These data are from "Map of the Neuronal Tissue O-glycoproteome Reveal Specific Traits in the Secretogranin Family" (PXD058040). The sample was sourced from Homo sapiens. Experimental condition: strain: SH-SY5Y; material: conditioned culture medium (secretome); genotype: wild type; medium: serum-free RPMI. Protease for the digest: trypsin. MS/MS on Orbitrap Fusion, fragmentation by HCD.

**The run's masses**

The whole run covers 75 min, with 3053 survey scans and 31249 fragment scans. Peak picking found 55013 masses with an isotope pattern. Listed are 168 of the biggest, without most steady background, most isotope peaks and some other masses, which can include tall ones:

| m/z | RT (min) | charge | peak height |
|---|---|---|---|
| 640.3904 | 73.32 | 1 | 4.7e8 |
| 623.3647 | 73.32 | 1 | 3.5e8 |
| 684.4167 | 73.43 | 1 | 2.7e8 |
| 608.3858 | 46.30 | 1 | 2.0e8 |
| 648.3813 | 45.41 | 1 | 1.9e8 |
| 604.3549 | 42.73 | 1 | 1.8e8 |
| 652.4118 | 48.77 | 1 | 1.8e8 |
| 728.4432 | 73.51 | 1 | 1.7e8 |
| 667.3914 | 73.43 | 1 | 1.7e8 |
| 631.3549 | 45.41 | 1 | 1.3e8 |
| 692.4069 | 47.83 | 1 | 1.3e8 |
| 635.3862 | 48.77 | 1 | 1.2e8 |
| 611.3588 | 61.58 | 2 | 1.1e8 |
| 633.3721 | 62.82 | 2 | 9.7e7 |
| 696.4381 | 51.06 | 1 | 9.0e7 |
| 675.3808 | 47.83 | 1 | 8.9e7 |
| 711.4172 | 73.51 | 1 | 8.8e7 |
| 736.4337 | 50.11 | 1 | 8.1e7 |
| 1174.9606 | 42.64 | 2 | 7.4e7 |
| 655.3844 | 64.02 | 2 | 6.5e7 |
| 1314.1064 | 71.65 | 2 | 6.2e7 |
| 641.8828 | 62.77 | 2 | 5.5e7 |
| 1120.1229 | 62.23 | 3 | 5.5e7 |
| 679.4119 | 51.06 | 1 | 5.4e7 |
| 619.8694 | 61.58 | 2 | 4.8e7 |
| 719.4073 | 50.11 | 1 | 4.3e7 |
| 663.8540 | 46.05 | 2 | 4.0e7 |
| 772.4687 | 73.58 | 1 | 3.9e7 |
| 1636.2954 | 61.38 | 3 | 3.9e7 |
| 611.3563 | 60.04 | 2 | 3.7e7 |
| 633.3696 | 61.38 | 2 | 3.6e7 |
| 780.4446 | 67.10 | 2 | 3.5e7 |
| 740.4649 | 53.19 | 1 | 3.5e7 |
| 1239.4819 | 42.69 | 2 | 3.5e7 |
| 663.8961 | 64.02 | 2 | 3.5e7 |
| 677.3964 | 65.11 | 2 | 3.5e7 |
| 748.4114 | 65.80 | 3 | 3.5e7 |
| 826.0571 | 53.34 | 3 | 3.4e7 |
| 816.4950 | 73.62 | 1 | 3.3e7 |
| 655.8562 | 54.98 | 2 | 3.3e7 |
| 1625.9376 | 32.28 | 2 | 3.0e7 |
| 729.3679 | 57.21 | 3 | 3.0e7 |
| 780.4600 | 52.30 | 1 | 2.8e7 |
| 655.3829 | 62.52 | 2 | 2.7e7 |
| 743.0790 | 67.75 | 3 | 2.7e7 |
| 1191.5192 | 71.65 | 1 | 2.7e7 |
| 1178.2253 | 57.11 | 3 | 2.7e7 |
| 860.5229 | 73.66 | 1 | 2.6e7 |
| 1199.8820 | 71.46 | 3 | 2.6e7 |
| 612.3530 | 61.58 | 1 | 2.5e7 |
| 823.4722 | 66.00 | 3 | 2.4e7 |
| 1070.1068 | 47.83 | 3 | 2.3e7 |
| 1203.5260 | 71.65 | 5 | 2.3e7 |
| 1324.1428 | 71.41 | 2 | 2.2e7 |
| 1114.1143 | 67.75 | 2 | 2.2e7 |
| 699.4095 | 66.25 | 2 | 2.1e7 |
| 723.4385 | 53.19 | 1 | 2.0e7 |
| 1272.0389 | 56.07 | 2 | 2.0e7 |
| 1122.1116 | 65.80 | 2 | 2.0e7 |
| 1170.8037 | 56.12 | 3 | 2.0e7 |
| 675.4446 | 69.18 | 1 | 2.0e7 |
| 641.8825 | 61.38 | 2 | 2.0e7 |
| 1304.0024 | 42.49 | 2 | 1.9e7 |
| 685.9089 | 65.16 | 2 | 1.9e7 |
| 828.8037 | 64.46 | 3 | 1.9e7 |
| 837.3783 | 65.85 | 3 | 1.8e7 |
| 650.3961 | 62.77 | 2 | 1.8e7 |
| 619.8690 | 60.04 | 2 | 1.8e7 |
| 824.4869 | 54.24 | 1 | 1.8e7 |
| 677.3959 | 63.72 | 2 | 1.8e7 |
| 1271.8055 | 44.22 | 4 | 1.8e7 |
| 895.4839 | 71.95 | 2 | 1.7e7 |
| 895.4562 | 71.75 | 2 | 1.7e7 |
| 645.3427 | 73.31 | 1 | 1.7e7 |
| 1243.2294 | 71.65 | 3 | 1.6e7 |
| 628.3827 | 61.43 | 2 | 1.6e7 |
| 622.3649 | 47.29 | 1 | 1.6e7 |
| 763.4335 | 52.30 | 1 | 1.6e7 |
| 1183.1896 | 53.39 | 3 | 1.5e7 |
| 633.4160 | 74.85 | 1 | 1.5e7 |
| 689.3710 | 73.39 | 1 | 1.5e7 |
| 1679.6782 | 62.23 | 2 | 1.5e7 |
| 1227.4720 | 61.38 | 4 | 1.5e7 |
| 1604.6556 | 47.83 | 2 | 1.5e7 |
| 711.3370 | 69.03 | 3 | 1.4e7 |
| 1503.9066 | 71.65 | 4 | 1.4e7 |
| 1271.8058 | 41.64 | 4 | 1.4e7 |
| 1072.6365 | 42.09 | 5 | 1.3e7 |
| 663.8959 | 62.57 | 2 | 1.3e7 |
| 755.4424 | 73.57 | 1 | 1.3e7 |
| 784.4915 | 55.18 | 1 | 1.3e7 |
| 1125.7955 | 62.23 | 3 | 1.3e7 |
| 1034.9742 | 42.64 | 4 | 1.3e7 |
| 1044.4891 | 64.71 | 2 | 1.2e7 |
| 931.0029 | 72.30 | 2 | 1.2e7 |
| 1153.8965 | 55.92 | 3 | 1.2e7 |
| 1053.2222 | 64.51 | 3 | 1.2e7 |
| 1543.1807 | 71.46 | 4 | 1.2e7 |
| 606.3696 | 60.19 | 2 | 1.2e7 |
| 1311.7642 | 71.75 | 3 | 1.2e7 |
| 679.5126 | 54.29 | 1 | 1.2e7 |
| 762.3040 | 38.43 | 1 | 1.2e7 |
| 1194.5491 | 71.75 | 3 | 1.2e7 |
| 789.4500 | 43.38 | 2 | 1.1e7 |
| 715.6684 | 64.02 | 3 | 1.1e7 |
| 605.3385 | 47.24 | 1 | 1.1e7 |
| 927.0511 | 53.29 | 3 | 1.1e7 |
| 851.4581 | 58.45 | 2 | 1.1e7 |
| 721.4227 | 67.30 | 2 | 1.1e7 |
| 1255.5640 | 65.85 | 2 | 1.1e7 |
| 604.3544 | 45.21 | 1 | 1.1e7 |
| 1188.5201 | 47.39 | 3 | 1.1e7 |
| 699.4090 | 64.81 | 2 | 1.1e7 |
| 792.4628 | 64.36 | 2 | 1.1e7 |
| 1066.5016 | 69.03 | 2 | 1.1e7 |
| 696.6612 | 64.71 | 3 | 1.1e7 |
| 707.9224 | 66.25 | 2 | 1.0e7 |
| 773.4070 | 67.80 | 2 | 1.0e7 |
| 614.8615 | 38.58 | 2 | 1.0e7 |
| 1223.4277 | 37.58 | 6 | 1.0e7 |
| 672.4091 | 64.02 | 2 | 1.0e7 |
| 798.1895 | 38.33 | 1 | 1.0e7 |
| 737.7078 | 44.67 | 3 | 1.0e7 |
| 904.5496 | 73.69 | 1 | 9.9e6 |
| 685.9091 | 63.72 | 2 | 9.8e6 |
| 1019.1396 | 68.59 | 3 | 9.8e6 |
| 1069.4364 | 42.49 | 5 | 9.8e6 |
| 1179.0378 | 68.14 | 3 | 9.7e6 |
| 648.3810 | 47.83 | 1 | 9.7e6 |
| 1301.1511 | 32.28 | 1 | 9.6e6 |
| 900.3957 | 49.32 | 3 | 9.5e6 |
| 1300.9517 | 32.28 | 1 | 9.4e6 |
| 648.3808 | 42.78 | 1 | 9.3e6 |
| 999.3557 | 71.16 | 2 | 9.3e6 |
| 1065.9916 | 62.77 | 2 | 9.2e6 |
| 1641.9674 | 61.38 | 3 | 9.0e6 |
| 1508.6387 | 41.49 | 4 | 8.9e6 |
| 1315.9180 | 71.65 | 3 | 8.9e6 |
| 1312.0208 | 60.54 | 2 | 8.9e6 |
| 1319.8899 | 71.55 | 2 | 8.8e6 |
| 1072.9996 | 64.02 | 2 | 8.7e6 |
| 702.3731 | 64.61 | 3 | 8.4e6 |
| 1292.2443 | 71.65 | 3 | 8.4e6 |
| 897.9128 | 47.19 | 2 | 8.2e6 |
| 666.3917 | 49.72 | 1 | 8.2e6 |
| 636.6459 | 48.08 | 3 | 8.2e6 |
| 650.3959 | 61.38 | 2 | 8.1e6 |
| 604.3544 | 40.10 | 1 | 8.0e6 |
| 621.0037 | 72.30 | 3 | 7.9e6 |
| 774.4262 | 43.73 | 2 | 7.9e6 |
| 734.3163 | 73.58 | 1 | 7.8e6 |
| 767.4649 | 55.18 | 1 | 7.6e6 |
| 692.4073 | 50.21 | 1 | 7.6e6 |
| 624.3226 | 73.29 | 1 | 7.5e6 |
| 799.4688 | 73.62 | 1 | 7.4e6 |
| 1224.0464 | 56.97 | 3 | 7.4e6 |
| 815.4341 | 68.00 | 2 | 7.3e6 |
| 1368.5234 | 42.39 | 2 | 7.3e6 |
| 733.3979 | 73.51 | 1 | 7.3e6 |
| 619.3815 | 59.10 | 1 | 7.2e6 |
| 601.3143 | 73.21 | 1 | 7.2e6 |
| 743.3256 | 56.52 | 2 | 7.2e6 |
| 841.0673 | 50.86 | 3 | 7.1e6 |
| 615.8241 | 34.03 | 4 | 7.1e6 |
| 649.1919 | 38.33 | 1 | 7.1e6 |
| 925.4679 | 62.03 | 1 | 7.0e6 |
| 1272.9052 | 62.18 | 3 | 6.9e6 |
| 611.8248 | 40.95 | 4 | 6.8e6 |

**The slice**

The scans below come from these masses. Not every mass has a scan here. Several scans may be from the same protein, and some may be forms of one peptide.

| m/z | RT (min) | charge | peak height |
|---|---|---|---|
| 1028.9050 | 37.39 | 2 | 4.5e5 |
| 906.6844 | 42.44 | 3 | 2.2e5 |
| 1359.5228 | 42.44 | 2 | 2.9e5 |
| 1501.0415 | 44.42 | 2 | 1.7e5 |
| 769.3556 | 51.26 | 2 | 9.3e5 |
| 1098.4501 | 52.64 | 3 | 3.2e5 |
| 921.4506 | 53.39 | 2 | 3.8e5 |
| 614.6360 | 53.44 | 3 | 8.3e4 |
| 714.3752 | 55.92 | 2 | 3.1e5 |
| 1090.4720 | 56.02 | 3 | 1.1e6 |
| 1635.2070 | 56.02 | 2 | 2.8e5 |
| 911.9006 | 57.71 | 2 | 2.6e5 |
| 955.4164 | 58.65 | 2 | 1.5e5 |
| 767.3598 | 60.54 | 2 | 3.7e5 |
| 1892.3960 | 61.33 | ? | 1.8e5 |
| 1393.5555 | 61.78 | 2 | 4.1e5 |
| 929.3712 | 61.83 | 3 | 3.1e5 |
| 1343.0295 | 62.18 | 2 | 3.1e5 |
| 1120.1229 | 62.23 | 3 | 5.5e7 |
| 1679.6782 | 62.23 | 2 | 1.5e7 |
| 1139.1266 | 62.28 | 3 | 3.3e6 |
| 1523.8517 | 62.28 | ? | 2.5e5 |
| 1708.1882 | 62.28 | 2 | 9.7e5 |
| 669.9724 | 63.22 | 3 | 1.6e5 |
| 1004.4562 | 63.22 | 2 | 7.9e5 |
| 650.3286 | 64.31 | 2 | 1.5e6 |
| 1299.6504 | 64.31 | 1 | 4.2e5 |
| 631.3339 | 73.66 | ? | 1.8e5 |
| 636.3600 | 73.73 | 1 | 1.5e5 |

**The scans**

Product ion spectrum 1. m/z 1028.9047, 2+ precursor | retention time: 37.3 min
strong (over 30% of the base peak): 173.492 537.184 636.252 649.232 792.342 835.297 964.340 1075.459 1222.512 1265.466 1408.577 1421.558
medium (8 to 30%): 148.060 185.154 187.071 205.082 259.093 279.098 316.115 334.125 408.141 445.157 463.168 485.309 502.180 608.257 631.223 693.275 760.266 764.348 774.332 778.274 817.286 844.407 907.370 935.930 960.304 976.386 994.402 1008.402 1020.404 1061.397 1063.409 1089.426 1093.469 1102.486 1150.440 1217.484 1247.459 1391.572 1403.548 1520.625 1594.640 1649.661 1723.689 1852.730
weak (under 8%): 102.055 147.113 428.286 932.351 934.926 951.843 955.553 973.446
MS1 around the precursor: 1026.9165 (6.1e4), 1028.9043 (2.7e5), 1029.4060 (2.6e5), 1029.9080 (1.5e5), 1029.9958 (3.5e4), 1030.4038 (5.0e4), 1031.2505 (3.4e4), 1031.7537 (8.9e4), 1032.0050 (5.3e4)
Sequences that fit:
  DYEEVGVDSVEGEGEEEGE 99%
Peaks accounted for:
E immonium: 102.055
y1: 148.060
y2-H2O: 187.071
y2: 205.082
internal-EE: 259.093
b2: 279.098
y3-H2O: 316.115
y3: 334.125
b3: 408.141
y4-H2O: 445.157
y4: 463.168
b4: 537.184
a5: 608.257
y6-H2O: 631.223
b5: 636.252
y6: 649.232
b6: 693.275
y7-H2O: 760.266
a7: 764.348
b7-H2O: 774.332
y7: 778.274
b7: 792.342
y8-H2O: 817.286
y8: 835.297
b8: 907.370
y9: 964.340
b9-H2O: 976.386
b9: 994.402
y10: 1063.409
b10-H2O: 1075.459
b10: 1093.469
y11: 1150.440
b11: 1222.512
y12-H2O: 1247.459
y12: 1265.466
y14-H2O: 1403.548
b13: 1408.577
y14: 1421.558
y15: 1520.625
b15: 1594.640
y16: 1649.661
b16: 1723.689
b17: 1852.730

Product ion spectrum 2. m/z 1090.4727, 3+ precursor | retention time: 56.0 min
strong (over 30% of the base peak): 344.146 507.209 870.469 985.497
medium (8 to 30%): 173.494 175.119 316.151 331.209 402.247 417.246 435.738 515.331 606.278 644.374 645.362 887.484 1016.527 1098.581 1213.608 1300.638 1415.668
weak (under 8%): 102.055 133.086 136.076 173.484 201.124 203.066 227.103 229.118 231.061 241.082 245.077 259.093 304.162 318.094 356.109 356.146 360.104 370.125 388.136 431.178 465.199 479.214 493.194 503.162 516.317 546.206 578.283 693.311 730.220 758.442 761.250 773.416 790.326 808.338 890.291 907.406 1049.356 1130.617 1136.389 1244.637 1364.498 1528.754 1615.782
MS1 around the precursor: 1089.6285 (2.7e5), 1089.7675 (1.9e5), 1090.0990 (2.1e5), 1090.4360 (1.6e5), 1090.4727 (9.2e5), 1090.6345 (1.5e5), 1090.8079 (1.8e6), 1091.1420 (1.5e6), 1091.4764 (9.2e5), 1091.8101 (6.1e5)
Sequences that fit:
  DDIYVSDVEDDGDDTSLDSDLDPEELAGVR 99%
Peaks accounted for:
E immonium: 102.055
Y immonium: 136.076
y1: 175.119
internal-SL: 201.124
a2: 203.066
internal-PE: 227.103
internal-DI: 229.118
b2: 231.061
internal-EE-H2O: 241.082
internal-ED: 245.077
internal-EE: 259.093
a3: 316.151
internal-DSD: 318.094
y3: 331.209
b3: 344.146
internal-PEE: 356.146
internal-EDD: 360.104
y4: 402.247
internal-SDVE: 431.178
y8++: 435.738
internal-YVSD: 465.199
a4: 479.214
b4: 507.209
y5: 515.331
a5: 578.283
b5: 606.278
y6: 644.374
b6: 693.311
y7: 773.416
b7-H2O: 790.326
b7: 808.338
y8: 870.469
b8: 907.406
y9: 985.497
y10: 1098.581
y11: 1213.608
y12: 1300.638
y13: 1415.668
y14: 1528.754
y15: 1615.782

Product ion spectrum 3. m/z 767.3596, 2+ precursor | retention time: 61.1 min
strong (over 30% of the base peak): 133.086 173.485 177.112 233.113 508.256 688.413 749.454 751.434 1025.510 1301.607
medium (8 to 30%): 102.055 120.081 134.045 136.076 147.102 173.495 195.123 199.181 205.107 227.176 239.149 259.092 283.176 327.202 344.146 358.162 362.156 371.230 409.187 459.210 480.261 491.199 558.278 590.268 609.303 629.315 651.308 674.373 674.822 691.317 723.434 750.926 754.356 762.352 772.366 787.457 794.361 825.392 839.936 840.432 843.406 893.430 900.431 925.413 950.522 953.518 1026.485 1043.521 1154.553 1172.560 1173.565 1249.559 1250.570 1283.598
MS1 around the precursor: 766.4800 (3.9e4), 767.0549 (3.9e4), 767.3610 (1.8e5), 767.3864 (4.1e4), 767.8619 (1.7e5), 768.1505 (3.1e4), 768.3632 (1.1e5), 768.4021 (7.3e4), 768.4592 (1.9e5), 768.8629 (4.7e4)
Sequences that fit:
  GFGFVTYATVEEVD 99%
Peaks accounted for:
E immonium: 102.055
F immonium: 120.081
y1: 134.045
Y immonium: 136.076
y2: 233.113
internal-EE: 259.092
y3-H2O: 344.146
internal-VEE: 358.162
y3: 362.156
b4: 409.187
internal-TVEE: 459.210
a5: 480.261
y4: 491.199
b5: 508.256
y5: 590.268
b6: 609.303
y6: 691.317
b7-H2O: 754.356
y7: 762.352
b7: 772.366
b8-H2O: 825.392
b8: 843.406
y8: 925.413
b10-H2O: 1025.510
b10: 1043.521
b11-H2O: 1154.553
b11: 1172.560
b11 M+1: 1173.565
b12-H2O: 1283.598
b12: 1301.607

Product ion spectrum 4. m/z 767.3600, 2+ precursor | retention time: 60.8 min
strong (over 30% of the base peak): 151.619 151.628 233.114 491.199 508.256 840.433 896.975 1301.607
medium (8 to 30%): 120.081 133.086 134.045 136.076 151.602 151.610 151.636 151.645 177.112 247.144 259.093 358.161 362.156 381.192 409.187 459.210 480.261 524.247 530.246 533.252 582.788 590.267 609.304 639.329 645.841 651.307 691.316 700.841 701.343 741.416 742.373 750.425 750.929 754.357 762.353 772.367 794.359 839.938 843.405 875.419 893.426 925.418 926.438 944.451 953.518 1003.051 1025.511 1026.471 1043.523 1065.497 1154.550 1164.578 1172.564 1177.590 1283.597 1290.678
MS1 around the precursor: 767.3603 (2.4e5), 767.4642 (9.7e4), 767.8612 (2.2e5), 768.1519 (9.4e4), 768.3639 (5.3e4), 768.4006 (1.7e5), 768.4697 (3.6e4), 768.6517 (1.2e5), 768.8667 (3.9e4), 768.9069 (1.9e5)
Same precursor as scan 3 and at about the same time. The peaks in common include that scan's y1, y2, y3, y4, y5, y6, y7 and y8.
Sequences that fit:
  GFGFVTYATVEEVD 99%
Peaks accounted for:
F immonium: 120.081
y1: 134.045
Y immonium: 136.076
y2: 233.114
internal-FV: 247.144
internal-EE: 259.093
internal-VEE: 358.161
y3: 362.156
a4: 381.192
b4: 409.187
internal-TVEE: 459.210
a5: 480.261
y4: 491.199
b5: 508.256
y5: 590.267
b6: 609.304
y6: 691.316
b7-H2O: 754.357
y7: 762.353
b7: 772.367
b8: 843.405
y8: 925.418
b9-H2O: 926.438
b9: 944.451
b10-H2O: 1025.511
y9: 1026.471
b10: 1043.523
b11-H2O: 1154.550
b11: 1172.564
b12-H2O: 1283.597
b12: 1301.607

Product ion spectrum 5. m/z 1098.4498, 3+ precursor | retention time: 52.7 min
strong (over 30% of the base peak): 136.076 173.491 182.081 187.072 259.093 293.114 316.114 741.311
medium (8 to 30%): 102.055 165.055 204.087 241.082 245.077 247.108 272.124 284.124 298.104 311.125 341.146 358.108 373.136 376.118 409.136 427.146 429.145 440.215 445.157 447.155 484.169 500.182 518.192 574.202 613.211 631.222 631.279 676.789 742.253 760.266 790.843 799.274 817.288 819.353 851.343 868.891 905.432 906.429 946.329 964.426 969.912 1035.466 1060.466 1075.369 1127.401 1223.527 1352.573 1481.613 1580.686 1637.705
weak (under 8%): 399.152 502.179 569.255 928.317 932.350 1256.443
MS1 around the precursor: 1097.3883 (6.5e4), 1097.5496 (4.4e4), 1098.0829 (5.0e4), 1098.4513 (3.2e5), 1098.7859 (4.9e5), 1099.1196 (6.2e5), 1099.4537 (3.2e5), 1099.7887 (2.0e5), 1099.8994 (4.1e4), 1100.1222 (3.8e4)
Sequences that fit:
  EDMAALEK[+57.0215]DYEEVGVDSVEGEGEEEGEEY 60%
  EDMAALE[+57.0215]KDYEEVGVDSVEGEGEEEGEEY 10%
  EDMAALEKD[+57.0215]YEEVGVDSVEGEGEEEGEEY 10%
  none of these 20%
The peaks do not settle the modification site.
Peaks accounted for under the best match:
a1: 102.055
Y immonium: 136.076
y1: 182.081
internal-EG: 187.072
internal-EE-H2O: 241.082
b2: 245.077
internal-EE: 259.093
internal-GVD: 272.124
y2-H2O: 293.114
internal-EGE-H2O: 298.104
y2: 311.125
internal-EGE: 316.114
b3-H2O: 358.108
internal-EGEG: 373.136
b3: 376.118
b4-H2O: 429.145
internal-EGEE: 445.157
b4: 447.155
b5-H2O: 500.182
b5: 518.192
b6: 631.279
b11++: 676.789
b12++: 741.311
b13++: 790.843
b14++: 819.353
b15++: 868.891
b17++: 969.912
b9: 1060.466
y10: 1127.401
b10: 1223.527
y11: 1256.443
b11: 1352.573
b12: 1481.613
b13: 1580.686
b14: 1637.705

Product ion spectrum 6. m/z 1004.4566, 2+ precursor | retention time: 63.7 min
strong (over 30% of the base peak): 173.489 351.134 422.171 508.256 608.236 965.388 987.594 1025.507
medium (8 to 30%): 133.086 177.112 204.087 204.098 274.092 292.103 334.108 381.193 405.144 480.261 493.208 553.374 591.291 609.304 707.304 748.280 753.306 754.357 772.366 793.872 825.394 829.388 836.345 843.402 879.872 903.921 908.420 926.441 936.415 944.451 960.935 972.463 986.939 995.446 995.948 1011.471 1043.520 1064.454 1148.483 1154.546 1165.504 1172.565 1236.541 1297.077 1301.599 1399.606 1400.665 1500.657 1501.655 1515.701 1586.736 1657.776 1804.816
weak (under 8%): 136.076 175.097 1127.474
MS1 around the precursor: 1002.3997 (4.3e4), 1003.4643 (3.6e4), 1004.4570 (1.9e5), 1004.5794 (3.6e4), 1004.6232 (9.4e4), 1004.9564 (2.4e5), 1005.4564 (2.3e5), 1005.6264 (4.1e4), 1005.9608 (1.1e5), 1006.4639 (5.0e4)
Against scan 4, the neutral mass is about 474.19 Da heavier. The peaks in common include scan 4's b5, b6, b7, b8, b9, b10, b11 and b12. Shifted by that mass: scan 4's y1 to 608.236 (y6 here), y2 to 707.304 (y7 here), y3 to 836.345 (y8 here), y4 to 965.388 (y9 here), y5 to 1064.454 (y10 here).
Sequences that fit:
  GFGFVTYATVEEVDAAM[+15.9949]NA 99%
Peaks accounted for:
Y immonium: 136.076
y2: 204.098
y3-NH3: 334.108
y3: 351.134
y4-NH3: 405.144
y4: 422.171
a5: 480.261
y5: 493.208
b5: 508.256
b6-H2O: 591.291
y6: 608.236
b6: 609.304
y7: 707.304
b7-H2O: 754.357
b7: 772.366
b8-H2O: 825.394
y8: 836.345
b8: 843.402
b9-H2O: 926.441
b9: 944.451
y9: 965.388
precursor-H2O++: 995.446
precursor-NH3++: 995.948
b10-H2O: 1025.507
b10: 1043.520
y10: 1064.454
y11-NH3: 1148.483
b11-H2O: 1154.546
y11: 1165.504
b11: 1172.565
y12: 1236.541
b12: 1301.599
y13: 1399.606
b13: 1400.665
y14: 1500.657
y14 M+1: 1501.655
b14: 1515.701
b15: 1586.736
b16: 1657.776
b17: 1804.816

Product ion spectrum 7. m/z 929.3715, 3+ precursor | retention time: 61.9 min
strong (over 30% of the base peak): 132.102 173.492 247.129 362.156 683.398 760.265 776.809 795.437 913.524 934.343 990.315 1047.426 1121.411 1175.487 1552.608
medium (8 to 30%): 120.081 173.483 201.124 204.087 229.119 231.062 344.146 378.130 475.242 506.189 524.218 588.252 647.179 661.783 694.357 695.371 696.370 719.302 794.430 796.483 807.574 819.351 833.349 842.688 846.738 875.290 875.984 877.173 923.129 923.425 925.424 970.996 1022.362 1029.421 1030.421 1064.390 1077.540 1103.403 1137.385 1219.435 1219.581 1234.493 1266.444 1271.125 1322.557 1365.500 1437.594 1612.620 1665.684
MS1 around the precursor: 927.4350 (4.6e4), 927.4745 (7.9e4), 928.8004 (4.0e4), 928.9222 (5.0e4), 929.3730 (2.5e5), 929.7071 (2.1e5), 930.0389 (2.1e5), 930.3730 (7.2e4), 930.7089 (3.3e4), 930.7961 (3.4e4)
Sequences that fit:
  TFGPGDDDEIQFDDIGDDDEDIDDI 99%
Peaks accounted for:
F immonium: 120.081
y1: 132.102
y2-H2O: 229.119
internal-DD: 231.062
y2: 247.129
y3-H2O: 344.146
y3: 362.156
internal-FDD: 378.130
y4: 475.242
internal-QFDD: 506.189
b9: 934.343
b10-H2O: 1029.421
b10-H2O M+1: 1030.421
b10: 1047.426
y9: 1064.390
y10-H2O: 1103.403
y10: 1121.411
b11: 1175.487
y11: 1234.493
b12: 1322.557
b13: 1437.594
b14: 1552.608
b15: 1665.684

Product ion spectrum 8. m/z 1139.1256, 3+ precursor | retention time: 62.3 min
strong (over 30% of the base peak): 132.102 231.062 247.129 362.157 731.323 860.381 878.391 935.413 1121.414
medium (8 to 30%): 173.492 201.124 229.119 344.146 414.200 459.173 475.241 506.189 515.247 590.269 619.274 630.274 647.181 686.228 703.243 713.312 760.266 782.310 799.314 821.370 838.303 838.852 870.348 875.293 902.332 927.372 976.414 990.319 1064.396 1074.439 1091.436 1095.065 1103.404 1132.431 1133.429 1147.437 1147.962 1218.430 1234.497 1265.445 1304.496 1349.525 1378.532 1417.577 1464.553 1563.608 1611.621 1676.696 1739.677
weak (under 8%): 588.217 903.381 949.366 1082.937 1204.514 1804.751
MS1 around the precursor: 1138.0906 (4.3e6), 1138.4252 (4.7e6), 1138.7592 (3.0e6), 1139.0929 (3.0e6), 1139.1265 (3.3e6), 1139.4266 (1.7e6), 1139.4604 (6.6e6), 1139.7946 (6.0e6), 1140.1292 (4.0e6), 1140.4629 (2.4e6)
Sequences that fit:
  [+57.0215]-INETDTFGPGDDDEIQFDDIGDDDEDIDDI 30%
  INE[+57.0215]TDTFGPGDDDEIQFDDIGDDDEDIDDI 20%
  none of these 50%
The peaks do not settle the modification site.
Peaks accounted for under the best match:
y1: 132.102
y2-H2O: 229.119
internal-DD: 231.062
y2: 247.129
y3-H2O: 344.146
y3: 362.157
b3: 414.200
internal-DIDD: 459.173
y4: 475.241
internal-QFDD: 506.189
b4: 515.247
y5: 590.269
b5: 630.274
b6-H2O: 713.312
b6: 731.323
b7-H2O: 860.381
b7: 878.391
b8: 935.413
y8: 949.366
y9: 1064.396
y10-H2O: 1103.404
y10: 1121.414
b11: 1204.514
y11: 1234.497
y12: 1349.525
y13: 1464.553
b14: 1563.608
y14: 1611.621
b15: 1676.696
y15: 1739.677
b16: 1804.751

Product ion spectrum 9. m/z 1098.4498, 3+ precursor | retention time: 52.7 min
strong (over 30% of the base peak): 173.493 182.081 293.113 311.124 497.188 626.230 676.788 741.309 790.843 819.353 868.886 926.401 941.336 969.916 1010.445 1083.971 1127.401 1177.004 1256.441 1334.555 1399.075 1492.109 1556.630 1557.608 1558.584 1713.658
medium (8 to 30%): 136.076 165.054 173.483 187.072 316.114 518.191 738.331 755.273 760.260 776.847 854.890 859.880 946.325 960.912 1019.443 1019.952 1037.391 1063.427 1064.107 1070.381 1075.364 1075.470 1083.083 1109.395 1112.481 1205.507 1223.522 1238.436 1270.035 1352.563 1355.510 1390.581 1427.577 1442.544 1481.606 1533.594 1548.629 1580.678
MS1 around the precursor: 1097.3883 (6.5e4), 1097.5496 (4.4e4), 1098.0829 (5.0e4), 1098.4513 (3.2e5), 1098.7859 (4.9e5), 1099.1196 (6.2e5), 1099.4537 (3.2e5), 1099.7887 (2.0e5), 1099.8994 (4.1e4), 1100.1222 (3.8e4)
Sequences that fit:
  EDMAALEK[+57.0215]DYEEVGVDSVEGEGEEEGEEY 55%
  EDMAALE[+57.0215]KDYEEVGVDSVEGEGEEEGEEY 5%
  EDMAALEKD[+57.0215]YEEVGVDSVEGEGEEEGEEY 5%
  none of these 35%
The peaks do not settle the modification site.
Peaks accounted for under the best match:
Y immonium: 136.076
y1: 182.081
internal-EG: 187.072
y2-H2O: 293.113
y2: 311.124
internal-EGE: 316.114
y4: 497.188
b5: 518.191
y5: 626.230
b11++: 676.788
b12++: 741.309
y6: 755.273
b13++: 790.843
b14++: 819.353
b15-H2O++: 859.880
b15++: 868.886
b16++: 926.401
y8: 941.336
b17-H2O++: 960.912
b17++: 969.916
b18-H2O++: 1010.445
b18++: 1019.443
b18++ M+1: 1019.952
y9: 1070.381
b19++: 1083.971
y10-H2O: 1109.395
b20++: 1112.481
y10: 1127.401
b21++: 1177.004
b22++: 1205.507
b10: 1223.522
y11-H2O: 1238.436
y11: 1256.441
b23++: 1270.035
b24++: 1334.555
b11: 1352.563
y12: 1355.510
b25++: 1399.075
b26++: 1427.577
y13: 1442.544
b12: 1481.606
b27++: 1492.109
b28++: 1556.630
b13: 1580.678
y16: 1713.658

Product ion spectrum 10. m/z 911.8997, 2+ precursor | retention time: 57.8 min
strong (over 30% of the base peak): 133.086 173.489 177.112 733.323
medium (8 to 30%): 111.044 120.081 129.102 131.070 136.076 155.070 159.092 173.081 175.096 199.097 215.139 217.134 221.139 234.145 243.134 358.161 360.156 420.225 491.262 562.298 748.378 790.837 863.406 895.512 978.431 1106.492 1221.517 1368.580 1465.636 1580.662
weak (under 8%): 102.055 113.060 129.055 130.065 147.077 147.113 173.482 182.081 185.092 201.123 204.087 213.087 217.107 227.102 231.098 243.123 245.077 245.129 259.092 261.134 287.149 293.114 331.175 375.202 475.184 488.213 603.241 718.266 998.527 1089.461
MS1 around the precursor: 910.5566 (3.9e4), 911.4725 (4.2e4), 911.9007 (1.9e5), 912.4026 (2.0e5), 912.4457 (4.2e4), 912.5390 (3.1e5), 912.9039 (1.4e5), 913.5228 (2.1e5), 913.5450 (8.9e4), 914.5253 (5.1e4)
Sequences that fit:
  IEDPFDQDDWAAWSK 99%
Peaks accounted for:
E immonium: 102.055
F immonium: 120.081
y1-H2O: 129.102
y1: 147.113
W immonium: 159.092
internal-DP-CO: 185.092
internal-DP: 213.087
a2: 215.139
internal-PF-CO: 217.134
y2: 234.145
b2: 243.134
internal-ED: 245.077
internal-PF: 245.129
b3: 358.161
internal-DPF: 360.156
y3: 420.225
internal-DPFD: 475.184
internal-PFDQ: 488.213
y4: 491.262
y5: 562.298
internal-PFDQD: 603.241
internal-PFDQDD: 718.266
y12++: 733.323
y6: 748.378
y13++: 790.837
y7: 863.406
y8: 978.431
y9-NH3: 1089.461
y9: 1106.492
y10: 1221.517
y11: 1368.580
y12: 1465.636
y13: 1580.662

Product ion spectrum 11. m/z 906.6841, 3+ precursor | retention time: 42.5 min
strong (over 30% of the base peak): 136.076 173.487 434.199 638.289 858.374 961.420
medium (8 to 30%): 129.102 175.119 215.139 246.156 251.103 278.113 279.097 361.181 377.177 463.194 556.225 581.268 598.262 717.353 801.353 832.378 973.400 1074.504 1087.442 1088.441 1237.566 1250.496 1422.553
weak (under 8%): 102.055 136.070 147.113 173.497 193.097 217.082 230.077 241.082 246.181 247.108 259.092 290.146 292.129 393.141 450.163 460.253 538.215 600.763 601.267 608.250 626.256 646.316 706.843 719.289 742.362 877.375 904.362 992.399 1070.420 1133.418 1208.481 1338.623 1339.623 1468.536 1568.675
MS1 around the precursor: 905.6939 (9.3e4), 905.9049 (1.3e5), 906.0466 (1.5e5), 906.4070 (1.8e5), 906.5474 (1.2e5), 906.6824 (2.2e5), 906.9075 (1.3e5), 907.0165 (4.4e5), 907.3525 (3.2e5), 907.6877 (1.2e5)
Sequences that fit:
  GAYGGGYGGYDDYN[+0.9840]GYNDGYGFGSDR 98%
Peaks accounted for:
Y immonium: 136.076
y1: 175.119
internal-ND: 230.077
internal-YD-CO: 251.103
internal-YN: 278.113
internal-YD: 279.097
y2: 290.146
b3: 292.129
y3: 377.177
internal-YND: 393.141
y4: 434.199
internal-N[+0.9840]GYN: 450.163
b6: 463.194
y5: 581.268
a7: 598.262
b7-H2O: 608.250
b7: 626.256
y6: 638.289
y7: 801.353
y8: 858.374
y9: 973.400
y10-NH3: 1070.420
y10: 1087.442
y10 M+1: 1088.441
b12: 1133.418
y11: 1250.496
y13: 1422.553
b15: 1468.536

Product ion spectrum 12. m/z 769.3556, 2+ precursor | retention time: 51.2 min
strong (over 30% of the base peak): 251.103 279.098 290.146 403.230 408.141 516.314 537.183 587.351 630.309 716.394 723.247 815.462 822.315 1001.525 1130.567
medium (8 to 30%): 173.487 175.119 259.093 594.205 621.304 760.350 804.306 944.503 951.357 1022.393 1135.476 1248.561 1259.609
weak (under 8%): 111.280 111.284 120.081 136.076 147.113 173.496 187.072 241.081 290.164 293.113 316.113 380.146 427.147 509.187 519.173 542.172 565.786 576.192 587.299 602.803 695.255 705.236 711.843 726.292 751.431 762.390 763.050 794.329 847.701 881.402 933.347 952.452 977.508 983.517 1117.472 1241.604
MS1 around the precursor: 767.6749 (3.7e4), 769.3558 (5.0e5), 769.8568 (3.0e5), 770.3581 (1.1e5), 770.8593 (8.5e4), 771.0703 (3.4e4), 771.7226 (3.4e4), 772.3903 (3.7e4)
Sequences that fit:
  DYEEGEVEALLDR 99%
Peaks accounted for:
Y immonium: 136.076
y1: 175.119
internal-EG: 187.072
internal-EE-H2O: 241.081
a2: 251.103
internal-EE: 259.093
b2: 279.098
y2: 290.146
internal-YE: 293.113
internal-EEG: 316.113
a3: 380.146
y3: 403.230
b3: 408.141
a4: 509.187
y4: 516.314
b4-H2O: 519.173
b4: 537.183
y10++: 565.786
b5-H2O: 576.192
y5: 587.351
b5: 594.205
y11-H2O++: 621.304
y11++: 630.309
a6: 695.255
b6-H2O: 705.236
y12++: 711.843
y6: 716.394
b6: 723.247
precursor-H2O++: 760.350
b7-H2O: 804.306
y7: 815.462
b7: 822.315
b8-H2O: 933.347
y8: 944.503
b8: 951.357
y9-H2O: 983.517
y9: 1001.525
b9: 1022.393
b10-H2O: 1117.472
y10: 1130.567
b10: 1135.476
y11-H2O: 1241.604
b11: 1248.561
y11: 1259.609

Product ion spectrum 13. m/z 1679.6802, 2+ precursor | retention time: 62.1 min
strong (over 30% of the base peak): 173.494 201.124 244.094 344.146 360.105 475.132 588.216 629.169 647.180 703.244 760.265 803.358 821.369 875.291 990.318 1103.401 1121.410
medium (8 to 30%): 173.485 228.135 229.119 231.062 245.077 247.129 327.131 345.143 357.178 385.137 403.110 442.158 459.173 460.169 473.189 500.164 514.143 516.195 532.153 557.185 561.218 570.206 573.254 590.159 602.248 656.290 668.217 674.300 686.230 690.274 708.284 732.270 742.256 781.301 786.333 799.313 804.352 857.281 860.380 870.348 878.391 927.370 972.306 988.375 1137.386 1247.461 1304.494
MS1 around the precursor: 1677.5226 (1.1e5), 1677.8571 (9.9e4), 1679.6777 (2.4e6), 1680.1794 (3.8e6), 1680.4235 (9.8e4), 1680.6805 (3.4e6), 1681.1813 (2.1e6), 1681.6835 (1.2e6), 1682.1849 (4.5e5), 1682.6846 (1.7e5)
Sequences that fit:
  INETDTFGPGDDDEIQFDDIGDDDEDIDDI 90%
Peaks accounted for:
b2: 228.135
y2-H2O: 229.119
y2: 247.129
internal-GPGD: 327.131
y3-H2O: 344.146
internal-NET: 345.143
b3: 357.178
internal-DDE: 360.105
internal-PGDD: 385.137
internal-GDDD: 403.110
internal-DIDD: 459.173
internal-NETD: 460.169
internal-DDEI: 473.189
internal-DDDE: 475.132
internal-PGDDD: 500.164
b5: 573.254
b6-H2O: 656.290
b6: 674.300
b7-H2O: 803.358
b7: 821.369
b8-H2O: 860.380
b8: 878.391
y10-H2O: 1103.401
y10: 1121.410

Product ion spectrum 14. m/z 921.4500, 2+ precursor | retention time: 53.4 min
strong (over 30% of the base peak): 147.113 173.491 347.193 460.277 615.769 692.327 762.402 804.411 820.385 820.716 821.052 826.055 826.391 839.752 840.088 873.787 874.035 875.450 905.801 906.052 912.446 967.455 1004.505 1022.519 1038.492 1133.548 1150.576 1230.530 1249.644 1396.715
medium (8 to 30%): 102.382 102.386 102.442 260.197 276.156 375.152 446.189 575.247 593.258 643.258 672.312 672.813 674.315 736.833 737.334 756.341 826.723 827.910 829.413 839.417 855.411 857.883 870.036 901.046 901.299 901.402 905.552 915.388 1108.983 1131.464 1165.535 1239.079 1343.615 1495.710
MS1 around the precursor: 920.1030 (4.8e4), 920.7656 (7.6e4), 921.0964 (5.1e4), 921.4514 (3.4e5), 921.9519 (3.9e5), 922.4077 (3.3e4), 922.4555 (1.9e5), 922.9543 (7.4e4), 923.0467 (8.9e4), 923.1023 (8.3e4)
Sequences that fit:
  STGEAFVQFASQEIAEK 99%
Peaks accounted for:
y1: 147.113
y2: 276.156
y3: 347.193
b4: 375.152
b5: 446.189
y4: 460.277
b6-H2O: 575.247
b6: 593.258
b7-H2O: 674.315
b7: 692.327
y7: 804.411
b8: 820.385
y8: 875.450
precursor-H2O++: 912.446
b9: 967.455
y9-H2O: 1004.505
y9: 1022.519
b10: 1038.492
y10-NH3: 1133.548
y10: 1150.576
y11: 1249.644
y12: 1396.715
b14: 1495.710

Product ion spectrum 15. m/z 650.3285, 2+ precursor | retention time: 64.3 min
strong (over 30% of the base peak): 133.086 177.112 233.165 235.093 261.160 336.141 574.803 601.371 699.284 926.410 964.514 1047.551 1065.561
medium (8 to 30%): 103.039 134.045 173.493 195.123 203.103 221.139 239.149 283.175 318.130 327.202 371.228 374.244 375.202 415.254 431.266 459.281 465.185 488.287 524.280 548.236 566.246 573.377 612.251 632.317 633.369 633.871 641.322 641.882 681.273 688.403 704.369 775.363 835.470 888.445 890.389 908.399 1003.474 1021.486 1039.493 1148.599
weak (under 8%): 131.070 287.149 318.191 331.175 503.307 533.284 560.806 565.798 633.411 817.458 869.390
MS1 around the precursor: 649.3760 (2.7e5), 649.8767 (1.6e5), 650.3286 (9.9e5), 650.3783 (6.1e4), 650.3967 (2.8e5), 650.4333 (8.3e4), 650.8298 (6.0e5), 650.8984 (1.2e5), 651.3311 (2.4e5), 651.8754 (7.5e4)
Sequences that fit:
  LFIGGLSFETTD 99%
Peaks accounted for:
y1: 134.045
internal-TT: 203.103
a2: 233.165
y2: 235.093
b2: 261.160
y3-H2O: 318.130
y3: 336.141
b3: 374.244
internal-FIGG: 375.202
b4: 431.266
y4: 465.185
b5: 488.287
a6: 573.377
b6: 601.371
y5: 612.251
precursor-H2O++: 641.322
y6-H2O: 681.273
b7: 688.403
y6: 699.284
b8-H2O: 817.458
b8: 835.470
y8: 869.390
y9-H2O: 908.399
y9: 926.410
b9: 964.514
y10-H2O: 1021.486
y10: 1039.493
b10-H2O: 1047.551
b10: 1065.561
b11-H2O: 1148.599

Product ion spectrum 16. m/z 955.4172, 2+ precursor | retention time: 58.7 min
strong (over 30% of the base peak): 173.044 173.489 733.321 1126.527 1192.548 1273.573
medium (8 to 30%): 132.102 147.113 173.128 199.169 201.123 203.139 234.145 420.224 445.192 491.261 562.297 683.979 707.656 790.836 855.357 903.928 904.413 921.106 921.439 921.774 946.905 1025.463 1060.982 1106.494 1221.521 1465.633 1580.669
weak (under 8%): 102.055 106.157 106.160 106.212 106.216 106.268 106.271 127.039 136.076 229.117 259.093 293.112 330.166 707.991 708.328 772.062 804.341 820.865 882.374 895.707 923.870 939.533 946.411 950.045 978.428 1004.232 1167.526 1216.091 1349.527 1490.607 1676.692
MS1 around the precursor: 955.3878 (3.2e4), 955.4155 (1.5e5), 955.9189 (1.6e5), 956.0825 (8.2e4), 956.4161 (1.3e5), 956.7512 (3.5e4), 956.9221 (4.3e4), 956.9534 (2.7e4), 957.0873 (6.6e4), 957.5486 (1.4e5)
Relative to scan 10, this peptide measures about 87.03 Da heavier. The peaks in common include scan 10's y5, y8, y9, y10, y12, y12++, y13 and y13++. Shifted by that mass: scan 10's b2 to 330.166 (b3 here), b3 to 445.192 (b4 here).
Sequences that fit:
  SIEDPFDQDDWAAWSK 99%
Peaks accounted for:
E immonium: 102.055
y1: 147.113
a2: 173.128
b2: 201.123
y2: 234.145
b3: 330.166
y3: 420.224
b4: 445.192
y4: 491.261
y5: 562.297
y12++: 733.321
y13++: 790.836
b7: 804.341
y14++: 855.357
precursor-H2O++: 946.411
precursor-NH3++: 946.905
y8: 978.428
y9: 1106.494
y10: 1221.521
y12: 1465.633
b13: 1490.607
y13: 1580.669
b14: 1676.692

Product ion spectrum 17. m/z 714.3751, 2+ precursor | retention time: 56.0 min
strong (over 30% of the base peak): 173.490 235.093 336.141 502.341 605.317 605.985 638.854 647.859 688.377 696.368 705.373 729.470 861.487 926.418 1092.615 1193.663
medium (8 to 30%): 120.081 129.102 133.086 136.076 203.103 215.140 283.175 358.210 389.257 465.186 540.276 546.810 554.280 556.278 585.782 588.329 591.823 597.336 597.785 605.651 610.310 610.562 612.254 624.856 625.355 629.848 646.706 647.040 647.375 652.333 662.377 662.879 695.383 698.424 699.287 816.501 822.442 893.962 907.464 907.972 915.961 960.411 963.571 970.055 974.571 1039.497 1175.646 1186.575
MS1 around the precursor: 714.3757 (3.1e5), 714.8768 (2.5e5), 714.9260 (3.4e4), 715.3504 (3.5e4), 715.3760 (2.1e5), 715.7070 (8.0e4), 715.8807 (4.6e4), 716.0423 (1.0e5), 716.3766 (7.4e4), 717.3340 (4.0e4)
Compared with scan 15, the neutral mass is about 128.09 Da heavier. Recurring here: that scan's y2, y3, y4, y5, y6, y9 and y10. Shifted by that mass: that scan's b2 to 389.257 (b3 here), b3 to 502.341 (b4 here), b6 to 729.470 (b7 here), b7 to 816.501 (b8 here), b8 to 963.571 (b9 here).
Sequences that fit:
  KLFIGGLSFETTD 99%
Peaks accounted for:
F immonium: 120.081
internal-TT: 203.103
y2: 235.093
y3: 336.141
b3: 389.257
y4: 465.186
b4: 502.341
b10++: 546.810
b11-H2O++: 588.329
b11++: 597.336
y5: 612.254
b12-H2O++: 638.854
b12++: 647.859
y6: 699.287
precursor-H2O++: 705.373
b7: 729.470
b8: 816.501
y9: 926.418
b9: 963.571
y10: 1039.497
b10: 1092.615
b11-H2O: 1175.646
y11: 1186.575
b11: 1193.663

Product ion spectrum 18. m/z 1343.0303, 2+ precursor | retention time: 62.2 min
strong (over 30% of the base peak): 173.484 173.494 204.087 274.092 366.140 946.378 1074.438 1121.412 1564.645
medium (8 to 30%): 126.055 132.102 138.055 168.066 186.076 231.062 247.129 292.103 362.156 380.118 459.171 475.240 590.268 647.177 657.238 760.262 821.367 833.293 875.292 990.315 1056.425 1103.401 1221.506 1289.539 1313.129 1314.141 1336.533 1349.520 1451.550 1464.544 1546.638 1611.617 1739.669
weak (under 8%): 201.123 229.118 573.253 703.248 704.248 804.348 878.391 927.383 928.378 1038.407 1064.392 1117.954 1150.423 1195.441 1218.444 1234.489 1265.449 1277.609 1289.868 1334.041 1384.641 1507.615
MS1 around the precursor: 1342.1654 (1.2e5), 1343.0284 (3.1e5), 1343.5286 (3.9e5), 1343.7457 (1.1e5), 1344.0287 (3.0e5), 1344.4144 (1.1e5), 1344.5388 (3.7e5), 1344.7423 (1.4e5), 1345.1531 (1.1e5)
Compared with scan 7, this peptide measures about 101.05 Da lighter. Recurring here: scan 7's y1, y2, y3, y4, y9, y10 and y11. Moved by the same mass: scan 7's b9 to 833.293 (b8 here), b10 to 946.378 (b9 here), b11 to 1074.438 (b10 here), b12 to 1221.506 (b11 here), b13 to 1336.533 (b12 here).
Sequences that fit:
  FGPGDDDEIQFDDIGDDDEDIDDI 99%
Peaks accounted for:
y1: 132.102
y2-H2O: 229.118
internal-DD: 231.062
y2: 247.129
y3: 362.156
internal-DIDD: 459.171
y4: 475.240
y5: 590.268
b7: 704.248
b8: 833.293
b9: 946.378
b10-H2O: 1056.425
y9: 1064.392
b10: 1074.438
y10-H2O: 1103.401
y10: 1121.412
b11: 1221.506
y11: 1234.489
b12: 1336.533
y12: 1349.520
b13: 1451.550
y13: 1464.544
b14-H2O: 1546.638
b14: 1564.645
y14: 1611.617
y15: 1739.669

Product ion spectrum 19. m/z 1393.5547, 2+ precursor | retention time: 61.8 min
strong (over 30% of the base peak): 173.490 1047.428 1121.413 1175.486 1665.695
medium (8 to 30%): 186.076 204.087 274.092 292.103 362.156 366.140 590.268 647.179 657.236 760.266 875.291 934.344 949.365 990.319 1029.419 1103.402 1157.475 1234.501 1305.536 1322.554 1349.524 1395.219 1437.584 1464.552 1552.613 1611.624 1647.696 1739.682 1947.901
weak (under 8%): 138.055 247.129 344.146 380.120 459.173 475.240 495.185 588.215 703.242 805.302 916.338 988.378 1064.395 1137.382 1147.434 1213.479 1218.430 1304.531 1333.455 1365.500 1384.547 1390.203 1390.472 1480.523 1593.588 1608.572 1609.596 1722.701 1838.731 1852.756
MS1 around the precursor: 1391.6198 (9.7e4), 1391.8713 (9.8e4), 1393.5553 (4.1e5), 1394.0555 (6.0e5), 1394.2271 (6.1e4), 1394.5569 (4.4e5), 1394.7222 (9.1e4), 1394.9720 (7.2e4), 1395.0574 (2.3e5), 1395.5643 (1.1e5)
The same neutral mass as scan 7, at another charge and at about the same time. Recurring here: that scan's b14, b15, y2, y3, y4, y9, y10 and y11.
Sequences that fit:
  TFGPGDDDEIQFDDIGDDDEDIDDI 99%
Peaks accounted for:
y2: 247.129
y3-H2O: 344.146
y3: 362.156
internal-DIDD: 459.173
y4: 475.240
y5: 590.268
b8: 805.302
b9-H2O: 916.338
b9: 934.344
y8: 949.365
b10-H2O: 1029.419
b10: 1047.428
y9: 1064.395
y10-H2O: 1103.402
y10: 1121.413
b11-H2O: 1157.475
b11: 1175.486
y11: 1234.501
b12-NH3: 1305.536
b12: 1322.554
y12: 1349.524
precursor-H2O++: 1384.547
b13: 1437.584
y13: 1464.552
b14: 1552.613
y14: 1611.624
b15-H2O: 1647.696
b15: 1665.695
b16: 1722.701
y15: 1739.682
y16: 1852.756

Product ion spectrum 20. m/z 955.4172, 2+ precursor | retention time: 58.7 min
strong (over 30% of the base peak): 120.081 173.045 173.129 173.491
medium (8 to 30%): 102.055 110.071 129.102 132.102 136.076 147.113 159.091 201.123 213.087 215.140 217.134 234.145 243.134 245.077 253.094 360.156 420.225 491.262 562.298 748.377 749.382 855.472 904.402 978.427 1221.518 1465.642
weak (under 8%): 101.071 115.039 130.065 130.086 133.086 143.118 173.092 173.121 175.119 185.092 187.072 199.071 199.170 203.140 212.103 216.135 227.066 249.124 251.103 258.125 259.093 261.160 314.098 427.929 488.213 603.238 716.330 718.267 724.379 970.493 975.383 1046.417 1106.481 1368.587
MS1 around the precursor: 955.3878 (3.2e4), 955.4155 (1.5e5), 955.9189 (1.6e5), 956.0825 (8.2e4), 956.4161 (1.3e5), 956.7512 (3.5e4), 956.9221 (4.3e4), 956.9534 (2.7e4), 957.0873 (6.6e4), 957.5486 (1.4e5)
Same precursor as scan 16 and at about the same time. Shared peaks include scan 16's y2, y3, y4, y5, y8, y9, y10 and y12.
Sequences that fit:
  SIEDPFDQDDWAAWSK 99%
Peaks accounted for:
Q immonium: 101.071
E immonium: 102.055
F immonium: 120.081
y1-H2O: 129.102
y1-NH3: 130.086
y1: 147.113
W immonium: 159.091
a2: 173.129
b2: 201.123
y2-H2O: 216.135
y2: 234.145
internal-DPF: 360.156
y3: 420.225
internal-PFDQ: 488.213
y4: 491.262
y5: 562.298
internal-PFDQD: 603.238
internal-PFDQDD: 718.267
y6: 748.377
y8: 978.427
y9: 1106.481
y10: 1221.518
y11: 1368.587
y12: 1465.642

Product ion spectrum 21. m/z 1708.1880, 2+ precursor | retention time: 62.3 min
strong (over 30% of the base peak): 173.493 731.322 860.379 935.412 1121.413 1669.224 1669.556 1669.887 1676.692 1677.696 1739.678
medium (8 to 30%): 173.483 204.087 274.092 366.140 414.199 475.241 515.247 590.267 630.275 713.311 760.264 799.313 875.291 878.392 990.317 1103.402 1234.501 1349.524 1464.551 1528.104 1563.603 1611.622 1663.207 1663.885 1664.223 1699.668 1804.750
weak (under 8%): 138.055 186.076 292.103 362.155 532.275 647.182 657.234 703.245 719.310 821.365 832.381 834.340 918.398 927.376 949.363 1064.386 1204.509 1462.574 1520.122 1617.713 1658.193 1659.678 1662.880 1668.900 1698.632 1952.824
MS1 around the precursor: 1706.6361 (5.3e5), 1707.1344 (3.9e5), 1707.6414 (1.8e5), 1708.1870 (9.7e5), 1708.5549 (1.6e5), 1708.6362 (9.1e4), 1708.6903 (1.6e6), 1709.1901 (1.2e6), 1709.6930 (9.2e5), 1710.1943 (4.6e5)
Against scan 13, the neutral mass is about 57.02 Da heavier. Shared peaks include scan 13's y10. Moved by the same mass: that scan's b3 to 414.199, b5 to 630.275, b6 to 731.322, b7 to 878.392, b8 to 935.412.
Sequences that fit:
  [+57.0215]-INETDTFGPGDDDEIQFDDIGDDDEDIDDI 70%
  none of these 30%
Peaks accounted for:
y3: 362.155
b3: 414.199
y4: 475.241
b4: 515.247
y5: 590.267
b5: 630.275
b6-H2O: 713.311
y6: 719.310
b6: 731.322
y7: 834.340
b7-H2O: 860.379
b7: 878.392
b8: 935.412
y8: 949.363
y9: 1064.386
y10-H2O: 1103.402
y10: 1121.413
b11: 1204.509
y11: 1234.501
y12: 1349.524
y13: 1464.551
b14: 1563.603
y14: 1611.622
b15-NH3: 1659.678
b15: 1676.692
b15 M+1: 1677.696
precursor-NH3++: 1699.668
y15: 1739.678
b16: 1804.750

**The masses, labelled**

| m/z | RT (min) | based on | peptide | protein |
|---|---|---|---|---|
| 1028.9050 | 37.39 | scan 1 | DYEEVGVDSVEGEGEEEGE | TUBA1A (or a close relative) |
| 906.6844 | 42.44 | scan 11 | GAYGGGYGGYDDYN[+0.9840]GYNDGYGFGSDR | HNRNPH1 |
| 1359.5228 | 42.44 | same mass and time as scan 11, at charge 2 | GAYGGGYGGYDDYN[+0.9840]GYNDGYGFGSDR | HNRNPH1 |
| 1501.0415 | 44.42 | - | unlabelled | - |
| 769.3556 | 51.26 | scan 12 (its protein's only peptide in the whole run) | DYEEGEVEALLDR | DNPH1 (rests on one peptide) |
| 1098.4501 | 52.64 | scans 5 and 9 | EDMAALEK[+57.0215]DYEEVGVDSVEGEGEEEGEEY (uncertain) | TUBA1A (or a close relative), if the peptide is right |
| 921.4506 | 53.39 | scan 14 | STGEAFVQFASQEIAEK | HNRNPH1 (or a close relative) |
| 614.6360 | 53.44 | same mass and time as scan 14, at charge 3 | STGEAFVQFASQEIAEK | HNRNPH1 (or a close relative) |
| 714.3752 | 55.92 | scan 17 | KLFIGGLSFETTD | HNRNPA1 (or a close relative) |
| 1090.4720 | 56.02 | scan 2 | DDIYVSDVEDDGDDTSLDSDLDPEELAGVR | FTSJ3 |
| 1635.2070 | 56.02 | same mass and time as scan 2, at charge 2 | DDIYVSDVEDDGDDTSLDSDLDPEELAGVR | FTSJ3 |
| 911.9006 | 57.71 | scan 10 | IEDPFDQDDWAAWSK | ENO2 |
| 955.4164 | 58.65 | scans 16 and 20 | SIEDPFDQDDWAAWSK | ENO2 |
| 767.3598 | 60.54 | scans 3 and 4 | GFGFVTYATVEEVD | HNRNPA1 (or a close relative) |
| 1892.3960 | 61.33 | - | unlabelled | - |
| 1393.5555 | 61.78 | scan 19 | TFGPGDDDEIQFDDIGDDDEDIDDI | EIF1AY (or a close relative) |
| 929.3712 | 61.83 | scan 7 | TFGPGDDDEIQFDDIGDDDEDIDDI | EIF1AY (or a close relative) |
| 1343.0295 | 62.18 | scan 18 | FGPGDDDEIQFDDIGDDDEDIDDI | EIF1AY (or a close relative) |
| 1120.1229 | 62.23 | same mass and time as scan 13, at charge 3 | INETDTFGPGDDDEIQFDDIGDDDEDIDDI | EIF1AY (or a close relative) |
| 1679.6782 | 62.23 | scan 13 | INETDTFGPGDDDEIQFDDIGDDDEDIDDI | EIF1AY (or a close relative) |
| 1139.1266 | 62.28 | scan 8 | [+57.0215]-INETDTFGPGDDDEIQFDDIGDDDEDIDDI (only a guess) | EIF1AY (or a close relative), if the peptide is right |
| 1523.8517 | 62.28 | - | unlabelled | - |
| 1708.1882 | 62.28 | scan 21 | [+57.0215]-INETDTFGPGDDDEIQFDDIGDDDEDIDDI (uncertain) | EIF1AY (or a close relative), if the peptide is right |
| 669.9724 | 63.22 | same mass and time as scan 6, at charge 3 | GFGFVTYATVEEVDAAM[+15.9949]NA | HNRNPA1 (or a close relative) |
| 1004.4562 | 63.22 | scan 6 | GFGFVTYATVEEVDAAM[+15.9949]NA | HNRNPA1 (or a close relative) |
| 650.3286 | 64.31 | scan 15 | LFIGGLSFETTD | HNRNPA1 (or a close relative) |
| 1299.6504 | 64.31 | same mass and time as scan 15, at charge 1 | LFIGGLSFETTD | HNRNPA1 (or a close relative) |
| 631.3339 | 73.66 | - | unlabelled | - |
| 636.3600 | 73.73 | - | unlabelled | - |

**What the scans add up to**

- Scans 3, 4, 6, 15 and 17: 4 peptides of Heterogeneous nuclear ribonucleoprotein A1 (HNRNPA1, P09651). These scans cover residues 15-27 and 56-74 of its 372 residues. Each could also come from a close relative.
- Scans 7, 13, 18 and 19: 3 peptides of Eukaryotic translation initiation factor 1A, Y-chromosomal (EIF1AY, O14602). These scans cover residues 115-144 of its 144 residues. Each could also come from a close relative. Scans 8 and 21 may belong here too.
- Scans 10, 16 and 20: 2 peptides of Gamma-enolase (ENO2, P09104). These scans cover residues 291-306 of its 434 residues.
- Scans 11 and 14: 2 peptides of Heterogeneous nuclear ribonucleoprotein H (HNRNPH1, P31943). These scans cover residues 151-167 and 234-259 of its 449 residues. 1 of the peptides could also come from a close relative.